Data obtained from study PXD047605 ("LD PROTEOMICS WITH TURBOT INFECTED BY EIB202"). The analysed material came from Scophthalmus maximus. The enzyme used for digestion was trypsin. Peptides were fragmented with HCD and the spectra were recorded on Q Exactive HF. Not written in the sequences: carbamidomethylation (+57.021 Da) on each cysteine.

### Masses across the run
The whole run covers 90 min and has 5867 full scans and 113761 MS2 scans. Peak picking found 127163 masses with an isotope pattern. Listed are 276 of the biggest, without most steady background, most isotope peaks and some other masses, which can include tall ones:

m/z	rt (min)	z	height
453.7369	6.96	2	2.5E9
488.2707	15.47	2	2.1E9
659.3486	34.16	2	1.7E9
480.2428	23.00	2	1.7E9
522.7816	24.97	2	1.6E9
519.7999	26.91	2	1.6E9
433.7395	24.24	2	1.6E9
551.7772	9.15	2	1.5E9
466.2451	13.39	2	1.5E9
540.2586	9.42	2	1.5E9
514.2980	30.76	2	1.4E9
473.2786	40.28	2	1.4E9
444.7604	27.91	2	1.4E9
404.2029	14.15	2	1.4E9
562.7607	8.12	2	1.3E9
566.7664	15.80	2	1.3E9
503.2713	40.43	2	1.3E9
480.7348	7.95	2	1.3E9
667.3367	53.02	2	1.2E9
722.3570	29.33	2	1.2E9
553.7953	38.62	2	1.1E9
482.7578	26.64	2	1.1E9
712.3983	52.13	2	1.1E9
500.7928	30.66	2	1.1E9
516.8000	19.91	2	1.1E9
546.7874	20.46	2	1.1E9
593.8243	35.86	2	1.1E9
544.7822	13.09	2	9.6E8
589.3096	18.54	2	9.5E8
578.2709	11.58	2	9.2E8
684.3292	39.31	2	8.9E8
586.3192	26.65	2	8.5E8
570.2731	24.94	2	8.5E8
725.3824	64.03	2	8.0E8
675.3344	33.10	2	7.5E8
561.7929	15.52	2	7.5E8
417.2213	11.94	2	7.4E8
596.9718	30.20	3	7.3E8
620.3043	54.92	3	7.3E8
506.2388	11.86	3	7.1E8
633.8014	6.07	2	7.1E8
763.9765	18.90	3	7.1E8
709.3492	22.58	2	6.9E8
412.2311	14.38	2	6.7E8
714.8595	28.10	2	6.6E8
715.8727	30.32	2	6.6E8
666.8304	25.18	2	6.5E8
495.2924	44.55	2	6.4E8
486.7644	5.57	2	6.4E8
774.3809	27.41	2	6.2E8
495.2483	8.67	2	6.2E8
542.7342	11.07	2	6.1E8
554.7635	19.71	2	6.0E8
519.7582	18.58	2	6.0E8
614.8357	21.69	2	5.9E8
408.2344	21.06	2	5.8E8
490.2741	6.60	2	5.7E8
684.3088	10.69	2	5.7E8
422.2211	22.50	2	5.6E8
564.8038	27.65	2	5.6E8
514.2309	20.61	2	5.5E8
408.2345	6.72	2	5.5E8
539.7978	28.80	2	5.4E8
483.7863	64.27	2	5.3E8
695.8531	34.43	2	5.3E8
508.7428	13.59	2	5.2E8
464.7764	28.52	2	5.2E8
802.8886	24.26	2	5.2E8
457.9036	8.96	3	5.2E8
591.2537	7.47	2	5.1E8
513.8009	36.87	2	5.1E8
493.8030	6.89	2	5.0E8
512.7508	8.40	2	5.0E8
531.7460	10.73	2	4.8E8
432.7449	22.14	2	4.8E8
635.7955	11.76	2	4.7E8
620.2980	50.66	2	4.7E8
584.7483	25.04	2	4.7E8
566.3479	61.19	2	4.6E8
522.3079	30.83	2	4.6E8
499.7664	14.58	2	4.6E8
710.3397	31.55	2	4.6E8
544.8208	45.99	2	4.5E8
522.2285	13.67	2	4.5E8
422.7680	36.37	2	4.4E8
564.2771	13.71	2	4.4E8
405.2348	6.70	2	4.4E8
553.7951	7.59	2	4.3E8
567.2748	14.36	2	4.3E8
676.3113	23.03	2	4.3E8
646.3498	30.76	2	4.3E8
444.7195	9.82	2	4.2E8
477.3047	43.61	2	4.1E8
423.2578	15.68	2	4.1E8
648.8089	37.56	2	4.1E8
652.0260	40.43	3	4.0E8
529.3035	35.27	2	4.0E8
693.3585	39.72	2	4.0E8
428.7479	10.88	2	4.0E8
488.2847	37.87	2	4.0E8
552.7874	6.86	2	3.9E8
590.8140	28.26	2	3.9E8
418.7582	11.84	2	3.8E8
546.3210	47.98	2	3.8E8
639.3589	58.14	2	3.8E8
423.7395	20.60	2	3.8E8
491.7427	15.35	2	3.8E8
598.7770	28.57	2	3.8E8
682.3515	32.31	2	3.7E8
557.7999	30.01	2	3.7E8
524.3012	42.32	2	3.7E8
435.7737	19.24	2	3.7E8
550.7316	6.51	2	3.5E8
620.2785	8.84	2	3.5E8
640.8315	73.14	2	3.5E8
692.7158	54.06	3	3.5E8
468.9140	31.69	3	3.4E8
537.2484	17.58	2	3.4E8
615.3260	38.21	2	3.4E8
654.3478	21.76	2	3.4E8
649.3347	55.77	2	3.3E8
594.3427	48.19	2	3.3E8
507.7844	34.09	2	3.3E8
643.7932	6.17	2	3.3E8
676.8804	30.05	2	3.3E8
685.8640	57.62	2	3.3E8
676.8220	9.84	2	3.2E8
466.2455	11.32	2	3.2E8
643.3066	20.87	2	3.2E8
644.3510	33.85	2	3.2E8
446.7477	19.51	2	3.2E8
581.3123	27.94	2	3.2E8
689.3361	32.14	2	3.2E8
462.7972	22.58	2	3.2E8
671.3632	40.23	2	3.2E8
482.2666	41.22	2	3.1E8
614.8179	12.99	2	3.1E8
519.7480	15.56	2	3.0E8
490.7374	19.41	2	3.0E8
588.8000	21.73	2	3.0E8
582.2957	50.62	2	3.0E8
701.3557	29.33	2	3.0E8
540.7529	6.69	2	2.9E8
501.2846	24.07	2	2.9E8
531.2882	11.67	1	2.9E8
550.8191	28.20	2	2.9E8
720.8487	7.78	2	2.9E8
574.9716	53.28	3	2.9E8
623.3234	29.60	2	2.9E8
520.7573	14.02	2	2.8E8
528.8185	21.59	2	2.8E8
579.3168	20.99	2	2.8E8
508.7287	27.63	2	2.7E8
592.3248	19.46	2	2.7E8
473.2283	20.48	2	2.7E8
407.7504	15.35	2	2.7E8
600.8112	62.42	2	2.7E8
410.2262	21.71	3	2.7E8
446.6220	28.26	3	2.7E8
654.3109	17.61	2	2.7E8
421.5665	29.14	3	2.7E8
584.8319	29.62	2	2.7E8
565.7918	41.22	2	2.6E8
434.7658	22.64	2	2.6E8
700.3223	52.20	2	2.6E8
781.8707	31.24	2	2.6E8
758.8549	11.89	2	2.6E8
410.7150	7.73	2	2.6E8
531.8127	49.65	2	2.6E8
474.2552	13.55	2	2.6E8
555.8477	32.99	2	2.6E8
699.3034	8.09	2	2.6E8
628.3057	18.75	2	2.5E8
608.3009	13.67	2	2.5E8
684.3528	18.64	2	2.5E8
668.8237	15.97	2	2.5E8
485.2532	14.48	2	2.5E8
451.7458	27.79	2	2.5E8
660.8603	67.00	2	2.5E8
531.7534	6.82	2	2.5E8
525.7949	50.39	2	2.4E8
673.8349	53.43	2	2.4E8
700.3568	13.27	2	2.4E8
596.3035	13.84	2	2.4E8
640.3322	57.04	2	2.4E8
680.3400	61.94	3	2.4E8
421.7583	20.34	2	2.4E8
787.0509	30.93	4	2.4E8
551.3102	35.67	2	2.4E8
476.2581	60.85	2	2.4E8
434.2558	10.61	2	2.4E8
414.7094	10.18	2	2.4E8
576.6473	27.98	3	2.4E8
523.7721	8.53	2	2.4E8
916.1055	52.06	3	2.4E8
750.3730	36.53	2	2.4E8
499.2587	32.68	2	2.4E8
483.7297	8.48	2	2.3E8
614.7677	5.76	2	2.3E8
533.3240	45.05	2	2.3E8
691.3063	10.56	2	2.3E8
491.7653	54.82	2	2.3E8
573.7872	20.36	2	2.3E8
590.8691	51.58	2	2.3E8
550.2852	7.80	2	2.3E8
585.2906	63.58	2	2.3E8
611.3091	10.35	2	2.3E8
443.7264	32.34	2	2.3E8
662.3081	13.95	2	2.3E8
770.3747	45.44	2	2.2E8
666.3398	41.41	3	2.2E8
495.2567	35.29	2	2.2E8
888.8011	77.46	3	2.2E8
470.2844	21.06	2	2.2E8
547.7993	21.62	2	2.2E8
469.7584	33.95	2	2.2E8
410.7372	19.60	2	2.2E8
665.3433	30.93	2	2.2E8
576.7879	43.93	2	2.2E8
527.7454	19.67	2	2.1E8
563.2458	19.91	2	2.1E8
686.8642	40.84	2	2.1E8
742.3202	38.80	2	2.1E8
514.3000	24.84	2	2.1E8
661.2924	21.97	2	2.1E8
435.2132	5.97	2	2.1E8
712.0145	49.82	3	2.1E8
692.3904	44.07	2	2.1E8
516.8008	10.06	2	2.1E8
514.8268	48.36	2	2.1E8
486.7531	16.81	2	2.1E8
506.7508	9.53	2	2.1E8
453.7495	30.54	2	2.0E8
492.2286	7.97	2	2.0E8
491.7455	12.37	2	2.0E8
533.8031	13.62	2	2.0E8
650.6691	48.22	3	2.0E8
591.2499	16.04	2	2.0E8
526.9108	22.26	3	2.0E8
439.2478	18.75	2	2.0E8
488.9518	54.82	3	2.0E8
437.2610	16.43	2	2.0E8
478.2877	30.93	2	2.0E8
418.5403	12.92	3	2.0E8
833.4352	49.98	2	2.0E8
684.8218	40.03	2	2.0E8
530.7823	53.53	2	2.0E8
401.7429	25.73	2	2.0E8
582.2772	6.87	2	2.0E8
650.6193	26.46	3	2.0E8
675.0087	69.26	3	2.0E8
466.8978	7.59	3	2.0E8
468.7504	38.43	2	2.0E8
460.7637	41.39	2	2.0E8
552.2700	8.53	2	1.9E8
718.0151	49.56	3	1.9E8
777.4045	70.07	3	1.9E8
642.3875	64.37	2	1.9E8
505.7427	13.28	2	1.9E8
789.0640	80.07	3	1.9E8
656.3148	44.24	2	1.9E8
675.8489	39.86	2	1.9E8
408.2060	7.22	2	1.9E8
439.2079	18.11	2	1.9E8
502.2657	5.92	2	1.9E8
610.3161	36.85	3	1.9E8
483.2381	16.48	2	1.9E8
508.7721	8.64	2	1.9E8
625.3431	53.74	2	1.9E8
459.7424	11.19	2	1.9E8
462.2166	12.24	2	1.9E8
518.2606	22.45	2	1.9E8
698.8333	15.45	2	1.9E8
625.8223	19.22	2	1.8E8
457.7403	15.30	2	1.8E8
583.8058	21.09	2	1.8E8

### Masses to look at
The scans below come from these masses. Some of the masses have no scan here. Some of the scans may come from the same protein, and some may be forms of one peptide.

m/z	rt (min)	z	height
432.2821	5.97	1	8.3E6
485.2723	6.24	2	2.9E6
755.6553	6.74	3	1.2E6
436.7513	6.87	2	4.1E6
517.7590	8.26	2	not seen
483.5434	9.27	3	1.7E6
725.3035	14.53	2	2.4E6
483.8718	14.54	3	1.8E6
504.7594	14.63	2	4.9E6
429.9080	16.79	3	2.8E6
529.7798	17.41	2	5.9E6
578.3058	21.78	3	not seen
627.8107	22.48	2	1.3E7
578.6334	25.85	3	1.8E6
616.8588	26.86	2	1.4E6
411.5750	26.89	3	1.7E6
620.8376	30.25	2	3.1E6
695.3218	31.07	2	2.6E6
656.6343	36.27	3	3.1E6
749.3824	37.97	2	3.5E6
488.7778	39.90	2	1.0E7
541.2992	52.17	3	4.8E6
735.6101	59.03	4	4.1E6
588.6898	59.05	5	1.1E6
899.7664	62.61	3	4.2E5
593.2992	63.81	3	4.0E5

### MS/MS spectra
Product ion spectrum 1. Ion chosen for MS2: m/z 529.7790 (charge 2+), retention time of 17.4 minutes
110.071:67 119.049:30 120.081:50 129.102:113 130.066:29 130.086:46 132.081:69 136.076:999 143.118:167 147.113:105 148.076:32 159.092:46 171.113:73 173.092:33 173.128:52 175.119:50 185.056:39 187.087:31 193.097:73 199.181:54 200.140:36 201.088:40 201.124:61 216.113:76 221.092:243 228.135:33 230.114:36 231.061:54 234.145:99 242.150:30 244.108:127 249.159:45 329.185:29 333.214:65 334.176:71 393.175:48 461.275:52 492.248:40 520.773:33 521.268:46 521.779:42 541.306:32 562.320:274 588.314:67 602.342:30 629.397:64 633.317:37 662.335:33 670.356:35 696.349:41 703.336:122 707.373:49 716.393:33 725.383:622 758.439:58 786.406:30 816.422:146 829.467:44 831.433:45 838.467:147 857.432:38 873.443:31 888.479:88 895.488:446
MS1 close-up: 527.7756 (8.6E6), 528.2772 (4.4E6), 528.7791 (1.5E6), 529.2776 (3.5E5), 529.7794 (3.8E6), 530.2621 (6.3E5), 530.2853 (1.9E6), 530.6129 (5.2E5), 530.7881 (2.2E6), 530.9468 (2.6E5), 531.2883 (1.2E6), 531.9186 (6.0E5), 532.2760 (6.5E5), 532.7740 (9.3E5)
Fragment ions: 147.113: y1, 234.145: y2, 333.214: y3, 461.275: y4, 562.320: y5, 725.383: y6, 838.467: y7, 895.488: y8, 221.092: b2, 334.176: b3, 129.102: y1-H2O, 130.086: y1-NH3, 707.373: y6-H2O, 193.097: a2, 520.773: prec-H2O^2, 521.268: prec-NH3^2, 143.118: int(GI-CO), 171.113: int(GI), 200.140: int(QV-CO), 228.135: int(QV), 230.114: int(TQ), 393.175: int(YTQ), 492.248: int(YTQV), 136.076: Imm-Y
Putative peptide: YGIYTQVSK
Confidence: secure

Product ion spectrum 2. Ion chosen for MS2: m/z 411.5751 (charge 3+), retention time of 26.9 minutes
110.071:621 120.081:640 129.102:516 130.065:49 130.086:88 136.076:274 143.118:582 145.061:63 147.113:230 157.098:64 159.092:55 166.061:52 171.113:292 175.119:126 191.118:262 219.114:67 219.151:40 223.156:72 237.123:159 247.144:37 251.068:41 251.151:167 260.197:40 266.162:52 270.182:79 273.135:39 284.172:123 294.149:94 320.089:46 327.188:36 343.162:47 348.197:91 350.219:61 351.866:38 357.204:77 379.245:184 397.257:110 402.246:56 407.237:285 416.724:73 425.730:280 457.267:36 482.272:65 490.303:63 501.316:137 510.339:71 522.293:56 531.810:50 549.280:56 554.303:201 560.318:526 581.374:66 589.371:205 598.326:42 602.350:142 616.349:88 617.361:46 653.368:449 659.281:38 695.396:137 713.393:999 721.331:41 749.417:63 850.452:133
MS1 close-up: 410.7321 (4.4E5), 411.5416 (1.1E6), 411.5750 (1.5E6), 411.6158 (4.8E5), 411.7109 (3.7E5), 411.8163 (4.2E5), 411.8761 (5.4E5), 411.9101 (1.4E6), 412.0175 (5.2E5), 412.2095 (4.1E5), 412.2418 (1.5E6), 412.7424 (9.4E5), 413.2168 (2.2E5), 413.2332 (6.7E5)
Fragment ions: 175.119: y1, 402.246: y3, 501.316: y4, 616.349: y5, 713.393: y6, 357.204: y6^2, 850.452: y7, 425.730: y7^2, 482.272: y8^2, 531.810: y9^2, 560.318: y10^2, 171.113: b2, 270.182: b3, 598.326: y5-H2O, 348.197: y6-H2O^2, 416.724: y7-H2O^2, 407.237: b8-H2O^2, 143.118: a2, 129.102: int(GV-CO), 157.098: int(GV), 223.156: int(LH-CO), 251.151: int(LH), 350.219: int(VLH), 110.071: Imm-H
Putative peptide: LGVLHPDVINR
Confidence: secure

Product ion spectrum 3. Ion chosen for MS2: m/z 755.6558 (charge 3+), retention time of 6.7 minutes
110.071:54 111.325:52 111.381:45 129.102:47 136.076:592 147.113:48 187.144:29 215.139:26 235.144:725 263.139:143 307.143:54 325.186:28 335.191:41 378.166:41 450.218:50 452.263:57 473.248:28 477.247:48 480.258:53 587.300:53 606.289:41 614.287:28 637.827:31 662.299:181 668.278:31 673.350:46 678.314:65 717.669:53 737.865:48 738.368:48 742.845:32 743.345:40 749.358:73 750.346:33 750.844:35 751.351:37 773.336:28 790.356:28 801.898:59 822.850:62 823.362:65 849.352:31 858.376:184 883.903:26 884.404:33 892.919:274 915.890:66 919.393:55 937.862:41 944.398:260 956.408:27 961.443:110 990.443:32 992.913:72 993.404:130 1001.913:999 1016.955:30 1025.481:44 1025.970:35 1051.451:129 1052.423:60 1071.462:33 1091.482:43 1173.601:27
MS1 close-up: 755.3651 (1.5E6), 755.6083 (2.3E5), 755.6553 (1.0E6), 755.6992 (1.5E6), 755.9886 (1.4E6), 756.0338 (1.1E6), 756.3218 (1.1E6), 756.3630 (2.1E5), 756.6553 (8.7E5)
Fragment ions: 147.113: y1, 307.143: y2, 477.247: y4, 606.289: y5, 743.345: y6, 1071.462: y9, 614.287: y10^2, 678.314: y11^2, 742.845: y12^2, 822.850: y13^2, 858.376: y14^2, 915.890: y15^2, 944.398: y16^2, 1001.913: y17^2, 668.278: y17^3, 1051.451: y18^2, 263.139: b2, 378.166: b3, 129.102: y1-H2O, 956.408: y8-H2O, 849.352: y14-H2O^2, 992.913: y17-H2O^2, 993.404: y17-NH3^2, 235.144: a2, 110.071: Imm-H, 136.076: Imm-Y
Putative peptide: YVDGDACEQRPCAHEGLCK
Confidence: secure
Apparently also in the isolation window: LTQHPRPDVETAEQPDDSTK [z=3] - 215.139: b2, 335.191: y3, 450.218: y4, 480.258: b4, 662.299: y6, 790.356: y7, 990.443: y9, 1091.482: y10, 1173.601: b10

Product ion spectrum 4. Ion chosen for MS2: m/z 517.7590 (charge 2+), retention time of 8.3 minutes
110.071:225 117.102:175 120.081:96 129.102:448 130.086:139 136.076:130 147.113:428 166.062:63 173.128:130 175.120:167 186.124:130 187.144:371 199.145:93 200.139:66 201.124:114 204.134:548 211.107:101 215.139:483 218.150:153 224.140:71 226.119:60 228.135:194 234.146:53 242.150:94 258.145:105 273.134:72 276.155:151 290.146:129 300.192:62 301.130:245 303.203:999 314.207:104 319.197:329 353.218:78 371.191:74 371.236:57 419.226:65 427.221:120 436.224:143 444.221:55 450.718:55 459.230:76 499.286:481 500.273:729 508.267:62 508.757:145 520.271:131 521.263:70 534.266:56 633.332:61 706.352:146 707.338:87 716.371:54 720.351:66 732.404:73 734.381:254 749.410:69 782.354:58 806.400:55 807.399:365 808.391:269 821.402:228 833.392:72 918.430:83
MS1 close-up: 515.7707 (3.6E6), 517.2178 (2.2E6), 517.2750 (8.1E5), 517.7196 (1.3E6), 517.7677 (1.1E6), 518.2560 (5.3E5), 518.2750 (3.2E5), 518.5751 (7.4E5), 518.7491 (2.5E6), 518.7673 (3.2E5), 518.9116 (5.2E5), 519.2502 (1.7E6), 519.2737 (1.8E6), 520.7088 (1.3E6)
Fragment ions: 147.113: y1, 204.134: y2, 534.266: y5, 633.332: y6, 734.381: y7, 436.224: y8^2, 301.130: b2, 129.102: y1-H2O, 130.086: y1-NH3, 186.124: y2-H2O, 716.371: y7-H2O, 427.221: y8-H2O^2, 273.134: a2, 110.071: Imm-H, 136.076: Imm-Y
Putative peptide: YHTVSGWGK
Confidence: secure
Apparently also in the isolation window: VQTWTGQSK [z=2] - 228.135: b2, 234.146: y2, 419.226: y4, 520.271: y5, 706.352: y6, 807.399: y7

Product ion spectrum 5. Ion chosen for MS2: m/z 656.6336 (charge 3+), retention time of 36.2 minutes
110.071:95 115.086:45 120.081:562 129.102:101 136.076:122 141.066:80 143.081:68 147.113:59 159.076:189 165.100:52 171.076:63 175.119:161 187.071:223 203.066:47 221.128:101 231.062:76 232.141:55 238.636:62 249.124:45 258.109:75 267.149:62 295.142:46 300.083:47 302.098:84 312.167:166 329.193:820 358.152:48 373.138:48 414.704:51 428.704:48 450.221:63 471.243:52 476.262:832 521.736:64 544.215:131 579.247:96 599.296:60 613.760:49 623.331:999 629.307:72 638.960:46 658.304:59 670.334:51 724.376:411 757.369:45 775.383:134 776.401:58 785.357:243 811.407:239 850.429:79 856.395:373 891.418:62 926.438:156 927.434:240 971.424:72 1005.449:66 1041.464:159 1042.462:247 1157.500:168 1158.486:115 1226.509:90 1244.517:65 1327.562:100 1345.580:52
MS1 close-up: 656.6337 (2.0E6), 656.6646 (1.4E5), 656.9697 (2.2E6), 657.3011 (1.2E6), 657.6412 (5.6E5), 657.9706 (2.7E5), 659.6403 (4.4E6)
Fragment ions: 175.119: y1, 232.141: y2, 329.193: y3, 165.100: y3^2, 476.262: y4, 238.636: y4^2, 623.331: y5, 312.167: y5^2, 724.376: y6, 811.407: y7, 926.438: y8, 1041.464: y9, 891.418: y16^2, 187.071: b2, 544.215: b5, 785.357: b7, 856.395: b8, 428.704: b8^2, 927.434: b9, 1042.462: b10, 521.736: b10^2, 1157.500: b11, 579.247: b11^2, 1244.517: b12, 1345.580: b13, 1226.509: b12-H2O, 613.760: b12-H2O^2, 1327.562: b13-H2O, 159.076: a2, 115.086: int(AA-CO), 143.081: int(AA), 203.066: int(DS), 221.128: int(TF-CO), 231.062: int(DD), 249.124: int(TF), 258.109: int(AAD), 267.149: int(FF-CO), 295.142: int(FF), 302.098: int(ADD), 358.152: int(GYH), 373.138: int(AADD), 110.071: Imm-H, 120.081: Imm-F, 136.076: Imm-Y
Putative peptide: GEGYHIQAADDSTFFPGR
Confidence: secure

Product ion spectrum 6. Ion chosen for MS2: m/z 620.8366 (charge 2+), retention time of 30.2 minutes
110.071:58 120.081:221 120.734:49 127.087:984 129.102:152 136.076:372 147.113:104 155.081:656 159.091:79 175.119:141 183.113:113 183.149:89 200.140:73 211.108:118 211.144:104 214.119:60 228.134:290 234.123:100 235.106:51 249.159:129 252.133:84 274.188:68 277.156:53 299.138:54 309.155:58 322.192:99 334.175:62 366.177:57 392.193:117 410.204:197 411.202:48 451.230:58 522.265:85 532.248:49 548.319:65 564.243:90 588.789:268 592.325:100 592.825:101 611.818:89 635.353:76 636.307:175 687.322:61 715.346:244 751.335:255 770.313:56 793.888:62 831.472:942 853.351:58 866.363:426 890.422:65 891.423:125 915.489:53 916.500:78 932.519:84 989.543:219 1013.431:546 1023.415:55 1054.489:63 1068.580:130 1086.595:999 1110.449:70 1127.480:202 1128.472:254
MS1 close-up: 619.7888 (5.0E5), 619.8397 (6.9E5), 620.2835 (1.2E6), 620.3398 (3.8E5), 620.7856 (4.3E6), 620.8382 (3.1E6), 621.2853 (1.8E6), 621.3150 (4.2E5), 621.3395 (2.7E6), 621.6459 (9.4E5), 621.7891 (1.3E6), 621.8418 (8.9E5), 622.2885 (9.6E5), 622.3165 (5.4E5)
Fragment ions: 175.119: y1, 548.319: y4, 635.353: y5, 831.472: y7, 932.519: y8, 989.543: y9, 1086.595: y10, 592.325: y11^2, 155.081: b2, 252.133: b3, 309.155: b4, 410.204: b5, 915.489: y8-NH3, 1068.580: y10-H2O, 234.123: b3-H2O, 392.193: b5-H2O, 127.087: a2, 249.159: int(YL-CO), 277.156: int(YL), 136.076: Imm-Y, 592.825: y11^2 13C
Putative peptide: GPPGTPVSPYLR
Confidence: secure

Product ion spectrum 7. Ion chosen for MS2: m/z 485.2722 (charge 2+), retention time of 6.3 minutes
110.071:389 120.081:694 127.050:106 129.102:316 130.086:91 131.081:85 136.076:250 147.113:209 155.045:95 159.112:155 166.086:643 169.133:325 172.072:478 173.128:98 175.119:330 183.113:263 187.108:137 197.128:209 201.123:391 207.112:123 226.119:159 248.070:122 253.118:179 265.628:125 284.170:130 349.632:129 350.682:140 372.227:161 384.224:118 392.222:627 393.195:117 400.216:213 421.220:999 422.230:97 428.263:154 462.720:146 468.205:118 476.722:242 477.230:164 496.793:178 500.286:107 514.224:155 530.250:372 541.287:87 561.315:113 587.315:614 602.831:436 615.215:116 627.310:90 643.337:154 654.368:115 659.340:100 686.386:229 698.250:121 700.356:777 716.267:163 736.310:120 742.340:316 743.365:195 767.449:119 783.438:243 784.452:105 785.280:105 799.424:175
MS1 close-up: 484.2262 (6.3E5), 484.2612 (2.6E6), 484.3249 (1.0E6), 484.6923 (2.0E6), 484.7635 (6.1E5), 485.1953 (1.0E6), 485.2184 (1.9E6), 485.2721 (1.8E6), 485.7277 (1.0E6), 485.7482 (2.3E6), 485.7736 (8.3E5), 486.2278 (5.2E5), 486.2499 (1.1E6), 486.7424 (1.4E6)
Fragment ions: 147.113: y1, 372.227: y3, 500.286: y5, 587.315: y6, 686.386: y7, 783.438: y8, 392.222: y8^2, 187.108: b2, 129.102: y1-H2O, 130.086: y1-NH3, 159.112: a2
Putative peptide: VSPVSGAPQK
Confidence: probable

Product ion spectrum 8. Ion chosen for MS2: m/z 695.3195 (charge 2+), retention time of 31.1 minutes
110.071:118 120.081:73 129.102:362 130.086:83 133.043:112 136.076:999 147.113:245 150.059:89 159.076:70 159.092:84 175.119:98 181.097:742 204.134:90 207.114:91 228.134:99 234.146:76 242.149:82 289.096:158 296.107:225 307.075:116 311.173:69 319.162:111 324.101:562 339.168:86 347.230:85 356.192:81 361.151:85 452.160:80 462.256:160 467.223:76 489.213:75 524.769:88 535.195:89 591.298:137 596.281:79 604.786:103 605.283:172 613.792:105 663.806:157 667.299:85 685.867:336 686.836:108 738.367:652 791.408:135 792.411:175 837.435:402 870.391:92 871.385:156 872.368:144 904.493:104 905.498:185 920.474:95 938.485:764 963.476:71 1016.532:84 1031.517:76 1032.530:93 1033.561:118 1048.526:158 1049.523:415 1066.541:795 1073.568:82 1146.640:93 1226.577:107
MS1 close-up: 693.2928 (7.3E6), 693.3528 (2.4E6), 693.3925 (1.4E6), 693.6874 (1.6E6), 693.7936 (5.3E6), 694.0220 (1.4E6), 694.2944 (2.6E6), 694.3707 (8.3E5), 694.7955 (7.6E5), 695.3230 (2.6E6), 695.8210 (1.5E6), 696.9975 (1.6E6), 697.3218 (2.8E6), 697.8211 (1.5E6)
Fragment ions: 147.113: y1, 347.230: y3, 462.256: y4, 591.298: y5, 738.367: y6, 837.435: y7, 938.485: y8, 1066.541: y9, 1226.577: y10, 613.792: y10^2, 324.101: b2, 452.160: b3, 129.102: y1-H2O, 130.086: y1-NH3, 920.474: y8-H2O, 1048.526: y9-H2O, 1049.523: y9-NH3, 524.769: y9-H2O^2, 604.786: y10-H2O^2, 535.195: b4-H2O, 296.107: a2, 289.096: int(CQ), 489.213: int(CQTV), 120.081: Imm-F, 133.043: Imm-C(cam), 136.076: Imm-Y
Putative peptide: YCQTVFEDSLK
Confidence: secure

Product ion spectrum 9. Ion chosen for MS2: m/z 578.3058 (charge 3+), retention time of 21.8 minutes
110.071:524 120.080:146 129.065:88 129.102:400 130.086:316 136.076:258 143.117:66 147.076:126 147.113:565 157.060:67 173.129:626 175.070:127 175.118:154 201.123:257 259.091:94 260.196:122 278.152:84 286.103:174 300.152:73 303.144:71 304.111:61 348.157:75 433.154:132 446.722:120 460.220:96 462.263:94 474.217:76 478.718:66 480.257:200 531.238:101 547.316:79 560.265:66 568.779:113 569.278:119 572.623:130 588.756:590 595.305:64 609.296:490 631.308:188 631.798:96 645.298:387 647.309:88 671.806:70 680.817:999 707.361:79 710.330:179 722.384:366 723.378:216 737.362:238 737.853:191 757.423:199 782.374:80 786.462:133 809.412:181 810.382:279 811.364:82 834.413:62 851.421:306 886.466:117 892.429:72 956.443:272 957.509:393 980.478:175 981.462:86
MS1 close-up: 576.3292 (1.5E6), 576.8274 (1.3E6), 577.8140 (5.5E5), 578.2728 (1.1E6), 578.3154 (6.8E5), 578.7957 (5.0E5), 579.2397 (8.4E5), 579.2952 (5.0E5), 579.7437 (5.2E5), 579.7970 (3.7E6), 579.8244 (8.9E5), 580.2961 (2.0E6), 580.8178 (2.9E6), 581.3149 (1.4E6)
Fragment ions: 147.113: y1, 260.196: y2, 786.462: y7, 462.263: y8^2, 707.361: y12^2, 647.309: b5, 810.382: b6, 474.217: b7^2, 531.238: b8^2, 588.756: b9^2, 645.298: b10^2, 680.817: b11^2, 737.362: b12^2, 129.102: y1-H2O, 130.086: y1-NH3, 303.144: b2-NH3, 671.806: b11-H2O^2, 782.374: a6, 572.623: prec-NH3^3, 300.152: int(DIA), 110.071: Imm-H, 136.076: Imm-Y
Putative peptide: YRPETYHNDIALIK
Confidence: secure
Apparently also in the isolation window: SSEEIESAFR [z=2] - 175.070: b2, 175.118: y1, 304.111: b3, 433.154: b4, 480.257: y4, 609.296: y5, 722.384: y6, 851.421: y7

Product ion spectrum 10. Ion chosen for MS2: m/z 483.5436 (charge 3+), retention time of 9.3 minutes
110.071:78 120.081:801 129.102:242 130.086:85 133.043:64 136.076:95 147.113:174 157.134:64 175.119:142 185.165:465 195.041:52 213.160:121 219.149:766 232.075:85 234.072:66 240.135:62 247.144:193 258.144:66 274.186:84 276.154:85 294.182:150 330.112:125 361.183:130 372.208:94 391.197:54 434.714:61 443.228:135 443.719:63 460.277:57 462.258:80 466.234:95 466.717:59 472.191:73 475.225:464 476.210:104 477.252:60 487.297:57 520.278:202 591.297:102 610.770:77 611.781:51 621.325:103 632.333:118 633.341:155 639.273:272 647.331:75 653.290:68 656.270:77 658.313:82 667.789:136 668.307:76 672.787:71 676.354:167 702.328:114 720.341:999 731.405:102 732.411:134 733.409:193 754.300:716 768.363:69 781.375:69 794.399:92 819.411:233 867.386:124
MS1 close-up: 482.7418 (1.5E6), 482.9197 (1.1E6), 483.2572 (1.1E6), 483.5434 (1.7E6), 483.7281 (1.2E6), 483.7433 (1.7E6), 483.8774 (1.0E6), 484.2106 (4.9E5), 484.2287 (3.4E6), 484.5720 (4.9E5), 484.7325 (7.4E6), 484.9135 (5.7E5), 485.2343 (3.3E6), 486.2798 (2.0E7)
Fragment ions: 175.119: y1, 274.186: y2, 487.297: y4, 647.331: y5, 794.399: y6, 466.234: y7^2, 610.770: y9^2, 639.273: y10^2, 667.789: y11^2, 110.071: Imm-H, 120.081: Imm-F, 133.043: Imm-C(cam)
Putative peptide: NGGCEHFCNVVR
Confidence: secure

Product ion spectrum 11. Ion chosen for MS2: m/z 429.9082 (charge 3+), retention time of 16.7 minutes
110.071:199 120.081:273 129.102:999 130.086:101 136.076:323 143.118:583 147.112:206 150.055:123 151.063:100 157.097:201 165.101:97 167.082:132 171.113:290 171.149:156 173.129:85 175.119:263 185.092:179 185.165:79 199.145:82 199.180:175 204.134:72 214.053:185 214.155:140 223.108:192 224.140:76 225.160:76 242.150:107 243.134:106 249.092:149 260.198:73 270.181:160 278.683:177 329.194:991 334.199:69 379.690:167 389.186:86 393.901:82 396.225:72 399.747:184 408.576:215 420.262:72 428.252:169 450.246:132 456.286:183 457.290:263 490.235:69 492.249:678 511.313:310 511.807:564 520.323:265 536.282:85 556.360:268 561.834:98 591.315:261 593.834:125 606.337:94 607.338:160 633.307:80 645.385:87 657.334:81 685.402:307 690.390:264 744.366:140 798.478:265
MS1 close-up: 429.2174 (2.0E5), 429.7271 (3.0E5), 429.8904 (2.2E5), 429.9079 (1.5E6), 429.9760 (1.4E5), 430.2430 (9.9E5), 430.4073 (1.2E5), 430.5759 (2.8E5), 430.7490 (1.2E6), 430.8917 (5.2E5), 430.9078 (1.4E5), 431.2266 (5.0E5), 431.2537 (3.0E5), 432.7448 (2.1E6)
Fragment ions: 175.119: y1, 329.194: y3, 165.101: y3^2, 457.290: y4, 556.360: y5, 278.683: y5^2, 685.402: y6, 798.478: y7, 399.747: y7^2, 456.286: y8^2, 520.323: y9^2, 593.834: y10^2, 396.225: y10^3, 249.092: b2, 490.235: b4, 334.199: y6-H2O^2, 511.313: y9-H2O^2, 511.807: y9-NH3^2, 561.834: y10-CH4SO^2, 185.092: b2-CH4SO, 408.576: prec-CH4SO^3, 389.186: int(M(ox)QL)
Putative peptide: TM(ox)QLLEVKPGR
Confidence: secure

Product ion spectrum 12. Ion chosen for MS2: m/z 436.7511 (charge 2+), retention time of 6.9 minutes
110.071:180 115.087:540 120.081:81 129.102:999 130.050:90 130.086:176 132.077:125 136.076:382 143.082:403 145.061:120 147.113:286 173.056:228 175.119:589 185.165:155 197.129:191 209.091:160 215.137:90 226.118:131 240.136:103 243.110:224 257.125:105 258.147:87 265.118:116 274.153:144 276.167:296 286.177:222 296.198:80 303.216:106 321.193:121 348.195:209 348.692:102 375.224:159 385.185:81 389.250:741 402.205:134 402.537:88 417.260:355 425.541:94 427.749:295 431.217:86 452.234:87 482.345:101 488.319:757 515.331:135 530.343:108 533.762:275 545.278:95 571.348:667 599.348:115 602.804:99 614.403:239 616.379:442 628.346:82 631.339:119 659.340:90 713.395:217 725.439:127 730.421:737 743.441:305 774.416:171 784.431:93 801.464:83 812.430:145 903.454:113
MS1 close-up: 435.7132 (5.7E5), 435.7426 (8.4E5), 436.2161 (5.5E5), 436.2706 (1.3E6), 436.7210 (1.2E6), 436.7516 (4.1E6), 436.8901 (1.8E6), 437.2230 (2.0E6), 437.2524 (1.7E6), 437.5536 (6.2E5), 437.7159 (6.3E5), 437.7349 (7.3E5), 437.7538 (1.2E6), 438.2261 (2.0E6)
Fragment ions: 175.119: y1, 276.167: y2, 389.250: y3, 488.319: y4, 616.379: y5, 730.421: y6, 801.464: y7, 143.082: b2, 257.125: b3, 385.185: b4, 599.348: y5-NH3, 713.395: y6-NH3, 784.431: y7-NH3, 115.087: a2, 427.749: prec-H2O^2
Putative peptide: AANQVLTR
Confidence: secure
Apparently also in the isolation window: NKYEDEINKR [z=3] - 303.216: y2, 417.260: y3, 530.343: y4, 774.416: y6, 903.454: y7

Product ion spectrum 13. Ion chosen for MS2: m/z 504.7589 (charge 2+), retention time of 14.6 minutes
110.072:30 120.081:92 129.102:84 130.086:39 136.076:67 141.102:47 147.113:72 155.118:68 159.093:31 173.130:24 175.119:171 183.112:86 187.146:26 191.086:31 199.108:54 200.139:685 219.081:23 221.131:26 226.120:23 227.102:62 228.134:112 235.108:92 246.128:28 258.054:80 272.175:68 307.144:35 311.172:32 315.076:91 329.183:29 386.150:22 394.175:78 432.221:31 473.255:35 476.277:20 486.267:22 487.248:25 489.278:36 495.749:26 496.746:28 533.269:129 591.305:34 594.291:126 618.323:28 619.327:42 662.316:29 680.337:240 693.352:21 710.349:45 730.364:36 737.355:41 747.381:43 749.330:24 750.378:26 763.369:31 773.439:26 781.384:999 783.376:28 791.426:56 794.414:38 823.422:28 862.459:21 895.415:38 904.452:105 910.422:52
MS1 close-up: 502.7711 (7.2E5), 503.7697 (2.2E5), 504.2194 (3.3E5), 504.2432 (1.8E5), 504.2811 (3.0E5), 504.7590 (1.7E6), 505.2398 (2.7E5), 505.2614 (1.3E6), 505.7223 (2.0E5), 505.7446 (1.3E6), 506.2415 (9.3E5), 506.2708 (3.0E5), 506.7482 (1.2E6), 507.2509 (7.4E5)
Fragment ions: 175.119: y1, 432.221: y3, 533.269: y4, 680.337: y5, 781.384: y6, 228.134: b2, 329.183: b3, 763.369: y6-H2O, 311.172: b3-H2O, 200.139: a2, 495.749: prec-H2O^2, 120.081: Imm-F
Putative peptide: NITFTQER
Confidence: secure

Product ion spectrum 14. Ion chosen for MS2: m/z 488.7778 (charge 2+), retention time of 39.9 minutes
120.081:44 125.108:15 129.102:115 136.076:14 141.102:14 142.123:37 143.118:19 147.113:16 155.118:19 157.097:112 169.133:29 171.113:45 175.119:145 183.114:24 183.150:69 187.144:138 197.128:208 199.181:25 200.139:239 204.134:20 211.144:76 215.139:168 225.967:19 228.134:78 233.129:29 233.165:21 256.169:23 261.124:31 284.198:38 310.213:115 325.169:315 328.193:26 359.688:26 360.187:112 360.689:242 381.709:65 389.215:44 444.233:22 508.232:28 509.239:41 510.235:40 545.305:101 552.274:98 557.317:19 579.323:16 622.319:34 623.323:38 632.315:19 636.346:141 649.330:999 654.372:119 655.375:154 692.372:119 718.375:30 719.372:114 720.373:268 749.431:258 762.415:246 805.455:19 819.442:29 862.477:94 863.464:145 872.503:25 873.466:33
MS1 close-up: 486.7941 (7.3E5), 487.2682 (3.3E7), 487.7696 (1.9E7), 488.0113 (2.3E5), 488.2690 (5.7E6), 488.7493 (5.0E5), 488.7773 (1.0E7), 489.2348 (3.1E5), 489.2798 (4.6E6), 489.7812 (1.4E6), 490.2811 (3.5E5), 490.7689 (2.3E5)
Fragment ions: 175.119: y1, 389.215: y3, 552.274: y4, 649.330: y5, 325.169: y5^2, 762.415: y6, 381.709: y6^2, 863.464: y7, 215.139: b2, 197.128: b2-H2O, 310.213: b3-H2O, 187.144: a2, 183.150: int(LP-CO), 211.144: int(LP), 233.129: int(PY-CO), 261.124: int(PY), 136.076: Imm-Y
Putative peptide: LTLPYVDR
Confidence: probable

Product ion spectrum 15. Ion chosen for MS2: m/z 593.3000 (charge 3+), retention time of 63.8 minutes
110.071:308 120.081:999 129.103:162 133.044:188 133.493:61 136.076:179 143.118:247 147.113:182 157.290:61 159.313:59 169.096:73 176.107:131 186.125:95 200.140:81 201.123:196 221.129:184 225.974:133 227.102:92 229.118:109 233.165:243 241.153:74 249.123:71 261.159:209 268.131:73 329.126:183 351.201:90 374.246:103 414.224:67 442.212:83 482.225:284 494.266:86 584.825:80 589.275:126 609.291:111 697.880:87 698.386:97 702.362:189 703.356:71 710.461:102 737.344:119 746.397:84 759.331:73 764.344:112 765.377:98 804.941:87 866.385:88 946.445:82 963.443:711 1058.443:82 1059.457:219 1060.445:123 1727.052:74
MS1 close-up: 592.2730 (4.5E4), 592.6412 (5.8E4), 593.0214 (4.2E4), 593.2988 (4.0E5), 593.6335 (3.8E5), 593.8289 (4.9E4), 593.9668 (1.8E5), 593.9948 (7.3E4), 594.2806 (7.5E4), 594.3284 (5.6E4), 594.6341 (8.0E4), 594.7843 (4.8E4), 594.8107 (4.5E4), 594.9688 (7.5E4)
Fragment ions: 147.113: y1, 494.266: y4, 609.291: y5, 737.344: y6, 866.385: y7, 963.443: y8, 482.225: y8^2, 261.159: b2, 374.246: b3, 702.362: b6, 129.103: y1-H2O, 233.165: a2, 169.096: int(PA), 227.102: int(PE), 329.126: int(PAC), 442.212: int(LPAC), 120.081: Imm-F, 133.044: Imm-C(cam)
Putative peptide: FILPACIPEQDFAEK
Confidence: secure

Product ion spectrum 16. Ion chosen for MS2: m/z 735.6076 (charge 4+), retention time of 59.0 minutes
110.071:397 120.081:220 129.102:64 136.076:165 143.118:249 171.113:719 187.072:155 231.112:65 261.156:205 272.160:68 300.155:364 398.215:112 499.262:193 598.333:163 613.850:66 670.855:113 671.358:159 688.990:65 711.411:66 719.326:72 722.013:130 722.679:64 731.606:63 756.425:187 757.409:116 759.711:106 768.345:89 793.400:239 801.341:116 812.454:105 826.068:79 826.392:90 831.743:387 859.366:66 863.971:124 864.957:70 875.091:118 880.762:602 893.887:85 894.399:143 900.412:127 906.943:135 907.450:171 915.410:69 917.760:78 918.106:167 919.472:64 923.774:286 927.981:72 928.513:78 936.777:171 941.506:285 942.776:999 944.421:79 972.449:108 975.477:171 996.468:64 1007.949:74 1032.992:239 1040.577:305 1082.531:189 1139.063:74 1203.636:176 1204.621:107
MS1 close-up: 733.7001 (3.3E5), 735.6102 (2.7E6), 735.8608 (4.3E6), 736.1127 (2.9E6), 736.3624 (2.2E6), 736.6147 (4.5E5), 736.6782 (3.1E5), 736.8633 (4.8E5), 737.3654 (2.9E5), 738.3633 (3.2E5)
Fragment ions: 261.156: y2, 398.215: y3, 499.262: y4, 598.333: y5, 711.411: y6, 812.454: y7, 941.506: y8, 1040.577: y9, 1203.636: y10, 670.855: y11^2, 906.943: y16^2, 975.477: y17^2, 1032.992: y18^2, 688.990: y18^3, 1082.531: y19^2, 722.013: y19^3, 1139.063: y20^2, 759.711: y20^3, 793.400: y21^3, 831.743: y22^3, 880.762: y23^3, 923.774: y24^3, 942.776: y25^3, 171.113: b2, 300.155: b3, 129.102: y1-H2O, 972.449: b9-H2O, 143.118: a2, 272.160: a3, 187.072: int(GE), 110.071: Imm-H, 120.081: Imm-F, 136.076: Imm-Y, 671.358: y11^2 13C, 907.450: y16^2 13C
Putative peptide: LGEFDTLVDHGNEATHYVETIVTHNK
Confidence: secure

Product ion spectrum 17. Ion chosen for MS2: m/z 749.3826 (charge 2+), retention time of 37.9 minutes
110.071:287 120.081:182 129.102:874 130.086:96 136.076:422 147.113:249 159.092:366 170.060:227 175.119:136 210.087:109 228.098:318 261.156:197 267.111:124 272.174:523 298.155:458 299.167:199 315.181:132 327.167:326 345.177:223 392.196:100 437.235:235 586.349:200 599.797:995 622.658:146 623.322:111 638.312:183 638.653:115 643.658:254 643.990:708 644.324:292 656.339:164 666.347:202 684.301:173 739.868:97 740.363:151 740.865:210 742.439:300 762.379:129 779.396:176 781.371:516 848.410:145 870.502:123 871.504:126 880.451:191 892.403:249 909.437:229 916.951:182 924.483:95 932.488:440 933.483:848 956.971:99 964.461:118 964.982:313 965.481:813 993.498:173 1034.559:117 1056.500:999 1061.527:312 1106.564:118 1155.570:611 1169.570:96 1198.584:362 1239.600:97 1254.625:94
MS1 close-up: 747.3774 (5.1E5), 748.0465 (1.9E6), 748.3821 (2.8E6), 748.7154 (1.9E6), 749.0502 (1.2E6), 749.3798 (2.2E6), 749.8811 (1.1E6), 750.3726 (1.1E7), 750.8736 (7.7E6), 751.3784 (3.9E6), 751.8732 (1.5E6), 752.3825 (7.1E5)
Fragment ions: 147.113: y1, 261.156: y2, 392.196: y3, 762.379: y6, 932.488: y8, 1061.527: y9, 1198.584: y10, 599.797: y10^2, 656.339: y11^2, 437.235: b3, 1106.564: b9, 129.102: y1-H2O, 130.086: y1-NH3, 272.174: a2, 740.865: prec-NH3^2, 110.071: Imm-H, 159.092: Imm-W
Putative peptide: WIHEGIEQLMNK
Confidence: secure
Apparently also in the isolation window: GSTVVFQDGSFVEK [z=2] - 345.177: b4, 666.347: y6, 781.371: y7, 909.437: y8, 1056.500: y9, 1155.570: y10

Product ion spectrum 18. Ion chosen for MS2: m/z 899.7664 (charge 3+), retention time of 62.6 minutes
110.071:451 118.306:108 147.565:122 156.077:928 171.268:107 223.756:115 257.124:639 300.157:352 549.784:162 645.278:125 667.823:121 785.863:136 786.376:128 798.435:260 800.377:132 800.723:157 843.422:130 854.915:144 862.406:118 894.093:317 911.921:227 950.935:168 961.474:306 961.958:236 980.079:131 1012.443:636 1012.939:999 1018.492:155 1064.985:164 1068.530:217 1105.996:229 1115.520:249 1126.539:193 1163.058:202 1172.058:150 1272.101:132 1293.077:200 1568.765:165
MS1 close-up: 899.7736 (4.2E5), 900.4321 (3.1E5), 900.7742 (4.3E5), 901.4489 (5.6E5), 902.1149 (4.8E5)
Against scan 16, this peptide measures about 242.12 Da lighter. Recurring here: scan 16's b3. Moved by the same mass, divided by the ion's charge: scan 16's y9 to 798.435 (y7 here), y11^2 to 549.784 (y9^2 here), y16^2 to 785.863 (y14^2 here), y18^2 to 911.921 (y16^2 here), y19^2 to 961.474 (y17^2 here).
Fragment ions: 156.077: y1, 257.124: y2, 798.435: y7, 549.784: y9^2, 785.863: y14^2, 911.921: y16^2, 961.474: y17^2, 1068.530: y19^2, 300.157: b3, 800.377: b15^2, 645.278: b6-H2O, 1105.996: b20-H2O^2, 1163.058: b21-NH3^2, 894.093: prec-NH3^3, 110.071: Imm-H
Putative peptide: LGEFDTLVDHGNEATHYVETIVTH
Confidence: probable

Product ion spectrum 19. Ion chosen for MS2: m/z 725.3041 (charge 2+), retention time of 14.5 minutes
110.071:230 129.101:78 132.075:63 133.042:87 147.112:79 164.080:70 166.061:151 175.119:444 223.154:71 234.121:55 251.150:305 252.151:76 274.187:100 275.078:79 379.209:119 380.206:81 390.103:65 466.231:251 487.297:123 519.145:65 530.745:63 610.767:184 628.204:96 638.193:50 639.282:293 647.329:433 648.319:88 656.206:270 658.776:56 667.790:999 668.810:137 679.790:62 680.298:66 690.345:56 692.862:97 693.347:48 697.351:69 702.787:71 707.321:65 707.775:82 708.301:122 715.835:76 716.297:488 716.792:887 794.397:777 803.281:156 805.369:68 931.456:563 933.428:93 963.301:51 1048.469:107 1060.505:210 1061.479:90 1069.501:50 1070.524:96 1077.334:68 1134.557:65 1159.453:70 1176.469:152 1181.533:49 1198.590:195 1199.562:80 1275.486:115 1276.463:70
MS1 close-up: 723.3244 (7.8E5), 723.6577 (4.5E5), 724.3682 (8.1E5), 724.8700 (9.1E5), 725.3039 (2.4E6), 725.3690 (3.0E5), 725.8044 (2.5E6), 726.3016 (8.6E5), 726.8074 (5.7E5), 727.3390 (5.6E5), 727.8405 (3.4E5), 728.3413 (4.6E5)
Compared with scan 10, the neutral mass is about 0.98 Da heavier. The peaks in common include scan 10's y2, y4, y5, y6, y7^2, y9^2, y10^2 and y11^2.
Fragment ions: 175.119: y1, 274.187: y2, 487.297: y4, 647.329: y5, 794.397: y6, 931.456: y7, 466.231: y7^2, 1060.505: y8, 610.767: y9^2, 639.282: y10^2, 667.790: y11^2, 390.103: b4, 519.145: b5, 656.206: b6, 803.281: b7, 963.301: b8, 1275.486: b11, 638.193: b6-H2O, 716.297: prec-H2O^2, 716.792: prec-NH3^2, 275.078: int(CN), 110.071: Imm-H, 133.042: Imm-C(cam)
Putative peptide: N(deam)GGCEHFCNVVR
Confidence: secure

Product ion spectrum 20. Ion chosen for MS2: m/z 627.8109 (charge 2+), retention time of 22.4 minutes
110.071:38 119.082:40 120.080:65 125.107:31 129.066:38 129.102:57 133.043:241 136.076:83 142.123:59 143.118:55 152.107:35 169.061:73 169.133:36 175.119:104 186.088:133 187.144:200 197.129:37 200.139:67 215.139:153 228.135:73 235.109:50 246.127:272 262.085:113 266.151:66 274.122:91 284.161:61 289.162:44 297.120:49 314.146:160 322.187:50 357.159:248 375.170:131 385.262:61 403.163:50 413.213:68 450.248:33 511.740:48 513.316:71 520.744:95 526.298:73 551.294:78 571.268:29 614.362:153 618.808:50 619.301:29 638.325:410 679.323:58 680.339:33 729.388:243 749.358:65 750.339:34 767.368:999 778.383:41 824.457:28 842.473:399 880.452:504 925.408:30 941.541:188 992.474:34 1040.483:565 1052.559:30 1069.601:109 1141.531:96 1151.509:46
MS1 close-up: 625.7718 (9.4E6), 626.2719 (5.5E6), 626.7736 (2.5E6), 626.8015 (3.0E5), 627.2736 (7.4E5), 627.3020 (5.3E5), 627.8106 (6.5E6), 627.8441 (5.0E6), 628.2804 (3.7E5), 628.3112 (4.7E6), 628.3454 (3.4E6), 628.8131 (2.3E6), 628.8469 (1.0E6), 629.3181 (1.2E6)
Fragment ions: 175.119: y1, 322.187: y2, 450.248: y3, 551.294: y4, 638.325: y5, 767.368: y6, 880.452: y7, 1040.483: y8, 520.744: y8^2, 1141.531: y9, 571.268: y9^2, 215.139: b2, 375.170: b3, 749.358: y6-H2O, 750.339: y6-NH3, 511.740: y8-H2O^2, 197.129: b2-H2O, 357.159: b3-H2O, 187.144: a2, 618.808: prec-H2O^2, 619.301: prec-NH3^2, 246.127: int(CI-CO), 262.085: int(TC), 274.122: int(CI), 403.163: int(CIE), 120.080: Imm-F, 133.043: Imm-C(cam)
Putative peptide: LTCIESTQFR
Confidence: secure
Apparently also in the isolation window: GQQVLDTGAPIR [z=2] - 186.088: b2, 314.146: b3, 413.213: b4, 513.316: y5, 526.298: b5, 614.362: y6, 729.388: y7, 842.473: y8, 941.541: y9, 1069.601: y10

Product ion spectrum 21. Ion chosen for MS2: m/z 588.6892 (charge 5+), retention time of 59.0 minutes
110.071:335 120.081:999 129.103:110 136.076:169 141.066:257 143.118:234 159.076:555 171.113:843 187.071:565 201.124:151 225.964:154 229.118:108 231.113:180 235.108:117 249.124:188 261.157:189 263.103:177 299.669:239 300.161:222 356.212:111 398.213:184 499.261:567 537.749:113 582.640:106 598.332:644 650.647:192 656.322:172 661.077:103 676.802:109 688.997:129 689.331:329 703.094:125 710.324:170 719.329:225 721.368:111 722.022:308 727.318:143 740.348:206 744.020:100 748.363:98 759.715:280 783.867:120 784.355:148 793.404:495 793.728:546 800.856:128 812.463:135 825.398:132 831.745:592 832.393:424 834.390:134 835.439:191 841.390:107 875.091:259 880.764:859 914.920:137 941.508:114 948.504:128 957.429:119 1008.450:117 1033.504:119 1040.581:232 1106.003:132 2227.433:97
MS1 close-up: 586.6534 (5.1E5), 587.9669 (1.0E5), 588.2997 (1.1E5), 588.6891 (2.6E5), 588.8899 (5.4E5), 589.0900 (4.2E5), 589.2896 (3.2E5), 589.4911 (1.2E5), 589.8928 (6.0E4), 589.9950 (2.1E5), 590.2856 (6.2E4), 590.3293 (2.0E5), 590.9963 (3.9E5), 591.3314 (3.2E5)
Same neutral mass as scan 16, at another charge and at about the same time. The peaks in common include that scan's y8, y9, y18^3, y19^3, y20^3, y21^3, y22^3 and y23^3.
Fragment ions: 261.157: y2, 398.213: y3, 499.261: y4, 598.332: y5, 299.669: y5^2, 356.212: y6^2, 812.463: y7, 941.508: y8, 1040.581: y9, 721.368: y12^2, 650.647: y17^3, 688.997: y18^3, 722.022: y19^3, 759.715: y20^3, 793.404: y21^3, 831.745: y22^3, 880.764: y23^3, 171.113: b2, 300.161: b3, 129.103: y1-H2O, 1106.003: b20-H2O^2, 143.118: a2, 159.076: int(GE-CO), 187.071: int(GE), 201.124: int(VT), 229.118: int(VE), 235.108: int(FD-CO), 263.103: int(FD), 110.071: Imm-H, 120.081: Imm-F, 136.076: Imm-Y
Putative peptide: LGEFDTLVDHGNEATHYVETIVTHNK
Confidence: secure

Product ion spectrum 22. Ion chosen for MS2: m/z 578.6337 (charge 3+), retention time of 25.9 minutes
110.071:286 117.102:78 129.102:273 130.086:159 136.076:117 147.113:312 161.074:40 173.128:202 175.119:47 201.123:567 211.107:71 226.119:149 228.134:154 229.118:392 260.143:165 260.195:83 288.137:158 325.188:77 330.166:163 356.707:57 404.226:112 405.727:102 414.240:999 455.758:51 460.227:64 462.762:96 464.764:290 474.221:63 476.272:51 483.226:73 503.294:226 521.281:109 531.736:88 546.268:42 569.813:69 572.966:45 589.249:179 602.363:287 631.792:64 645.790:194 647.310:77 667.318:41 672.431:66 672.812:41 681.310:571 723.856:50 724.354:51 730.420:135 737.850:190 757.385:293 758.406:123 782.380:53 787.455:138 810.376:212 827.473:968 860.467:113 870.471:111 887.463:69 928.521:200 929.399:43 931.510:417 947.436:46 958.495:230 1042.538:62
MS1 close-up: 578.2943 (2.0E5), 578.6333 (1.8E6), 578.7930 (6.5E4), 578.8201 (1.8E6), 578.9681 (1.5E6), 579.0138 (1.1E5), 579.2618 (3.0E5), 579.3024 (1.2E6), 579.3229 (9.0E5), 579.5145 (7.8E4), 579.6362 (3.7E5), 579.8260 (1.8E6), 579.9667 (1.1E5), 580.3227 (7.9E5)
Relative to scan 9, the neutral mass is about 0.98 Da heavier. Recurring here: that scan's b5, b6, b7^2, y1 and y2. Moved by the same mass, divided by the ion's charge: that scan's b8^2 to 531.736, b9^2 to 589.249, b10^2 to 645.790, b11^2 to 681.310, b12^2 to 737.850.
Fragment ions: 147.113: y1, 260.195: y2, 672.431: y6, 787.455: y7, 462.762: y8^2, 546.268: b4, 647.310: b5, 810.376: b6, 947.436: b7, 474.221: b7^2, 531.736: b8^2, 589.249: b9^2, 645.790: b10^2, 681.310: b11^2, 737.850: b12^2, 129.102: y1-H2O, 130.086: y1-NH3, 782.380: a6, 110.071: Imm-H, 136.076: Imm-Y
Putative peptide: YRPETYHN(deam)DIALIK
Confidence: secure

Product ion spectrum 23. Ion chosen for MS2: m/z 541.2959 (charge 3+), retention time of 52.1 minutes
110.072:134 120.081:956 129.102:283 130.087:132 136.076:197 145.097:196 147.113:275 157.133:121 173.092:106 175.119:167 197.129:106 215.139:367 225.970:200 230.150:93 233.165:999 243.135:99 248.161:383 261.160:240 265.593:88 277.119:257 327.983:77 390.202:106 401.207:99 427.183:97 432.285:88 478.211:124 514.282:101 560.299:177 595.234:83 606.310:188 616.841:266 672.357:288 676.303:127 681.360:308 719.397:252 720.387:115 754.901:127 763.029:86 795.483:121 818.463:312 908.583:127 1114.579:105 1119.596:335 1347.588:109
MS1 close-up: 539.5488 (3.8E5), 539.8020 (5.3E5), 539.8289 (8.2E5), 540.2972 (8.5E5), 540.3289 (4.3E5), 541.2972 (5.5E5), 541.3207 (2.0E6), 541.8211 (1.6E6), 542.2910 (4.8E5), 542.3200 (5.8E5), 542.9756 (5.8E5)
Fragment ions: 147.113: y1, 248.161: y2, 478.211: y4, 606.310: y5, 719.397: y6, 818.463: y7, 1119.596: y10, 560.299: y10^2, 616.841: y11^2, 681.360: y12^2, 754.901: y13^2, 261.160: b2, 390.202: b3, 129.102: y1-H2O, 130.087: y1-NH3, 230.150: y2-H2O, 173.092: y3-H2O^2, 672.357: y12-H2O^2, 233.165: a2, 215.139: int(EI-CO), 243.135: int(EI), 277.119: int(FE), 120.081: Imm-F
Putative peptide: LFEISDVVLKDDTK
Confidence: secure

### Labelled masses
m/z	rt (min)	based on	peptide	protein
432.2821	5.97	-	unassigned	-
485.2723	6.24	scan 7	VSPVSGAPQK	FARSB
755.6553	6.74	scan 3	YVDGDACEQRPCAHEGLCK	coagulation factor Xa (A0A6A4TJU9)
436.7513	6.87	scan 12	AANQVLTR	coagulation factor Xa (A0A6A4TJU9)
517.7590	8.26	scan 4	YHTVSGWGK	coagulation factor Xa (A0A6A4TJU9)
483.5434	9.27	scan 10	NGGCEHFCNVVR	coagulation factor Xa (A0A6A4TJU9)
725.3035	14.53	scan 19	N(deam)GGCEHFCNVVR	coagulation factor Xa (A0A6A4TJU9)
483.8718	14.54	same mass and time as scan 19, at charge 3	N(deam)GGCEHFCNVVR	coagulation factor Xa (A0A6A4TJU9)
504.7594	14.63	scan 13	NITFTQER	FARSB
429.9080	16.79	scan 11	TM(ox)QLLEVKPGR	FARSB
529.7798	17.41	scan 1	YGIYTQVSK	coagulation factor Xa (A0A6A4TJU9)
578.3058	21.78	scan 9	YRPETYHNDIALIK	coagulation factor Xa (A0A6A4TJU9)
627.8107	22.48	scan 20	LTCIESTQFR	coagulation factor Xa (A0A6A4TJU9)
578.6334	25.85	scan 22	YRPETYHN(deam)DIALIK	coagulation factor Xa (A0A6A4TJU9)
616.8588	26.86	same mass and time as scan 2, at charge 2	LGVLHPDVINR	FARSB
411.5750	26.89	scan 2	LGVLHPDVINR	FARSB
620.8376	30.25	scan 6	GPPGTPVSPYLR	coagulation factor Xa (A0A6A4TJU9)
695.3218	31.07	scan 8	YCQTVFEDSLK	coagulation factor Xa (A0A6A4TJU9)
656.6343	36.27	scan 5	GEGYHIQAADDSTFFPGR	FARSB
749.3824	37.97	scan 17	WIHEGIEQLMNK	coagulation factor Xa (A0A6A4TJU9)
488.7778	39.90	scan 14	LTLPYVDR	coagulation factor Xa (A0A6A4TJU9)
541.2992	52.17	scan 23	LFEISDVVLKDDTK	FARSB
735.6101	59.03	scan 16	LGEFDTLVDHGNEATHYVETIVTHNK	coagulation factor Xa (A0A6A4TJU9)
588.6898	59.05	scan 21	LGEFDTLVDHGNEATHYVETIVTHNK	coagulation factor Xa (A0A6A4TJU9)
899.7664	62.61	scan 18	LGEFDTLVDHGNEATHYVETIVTH	coagulation factor Xa (A0A6A4TJU9)
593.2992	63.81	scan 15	FILPACIPEQDFAEK	coagulation factor Xa (A0A6A4TJU9)

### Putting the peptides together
- Scans 1, 3, 4, 6, 8, 9, 10, 12, 14, 15, 16, 17, 18, 19, 20, 21 and 22: 14 peptides of coagulation factor Xa (F2P81_002852, A0A6A4TJU9). These scans cover residues 118-128, 237-245, 257-268, 346-353, 400-418, 449-460, 616-655, 665-679, 708-725, 777-785 and 789-800 of its 819 residues.
- Scans 2, 5, 7, 11, 13 and 23: 6 peptides of Elongation factor 1-beta (FARSB, A0A2U9B664). These scans cover residues 99-108, 129-136, 475-488, 519-547 and 561-571 of its 850 residues.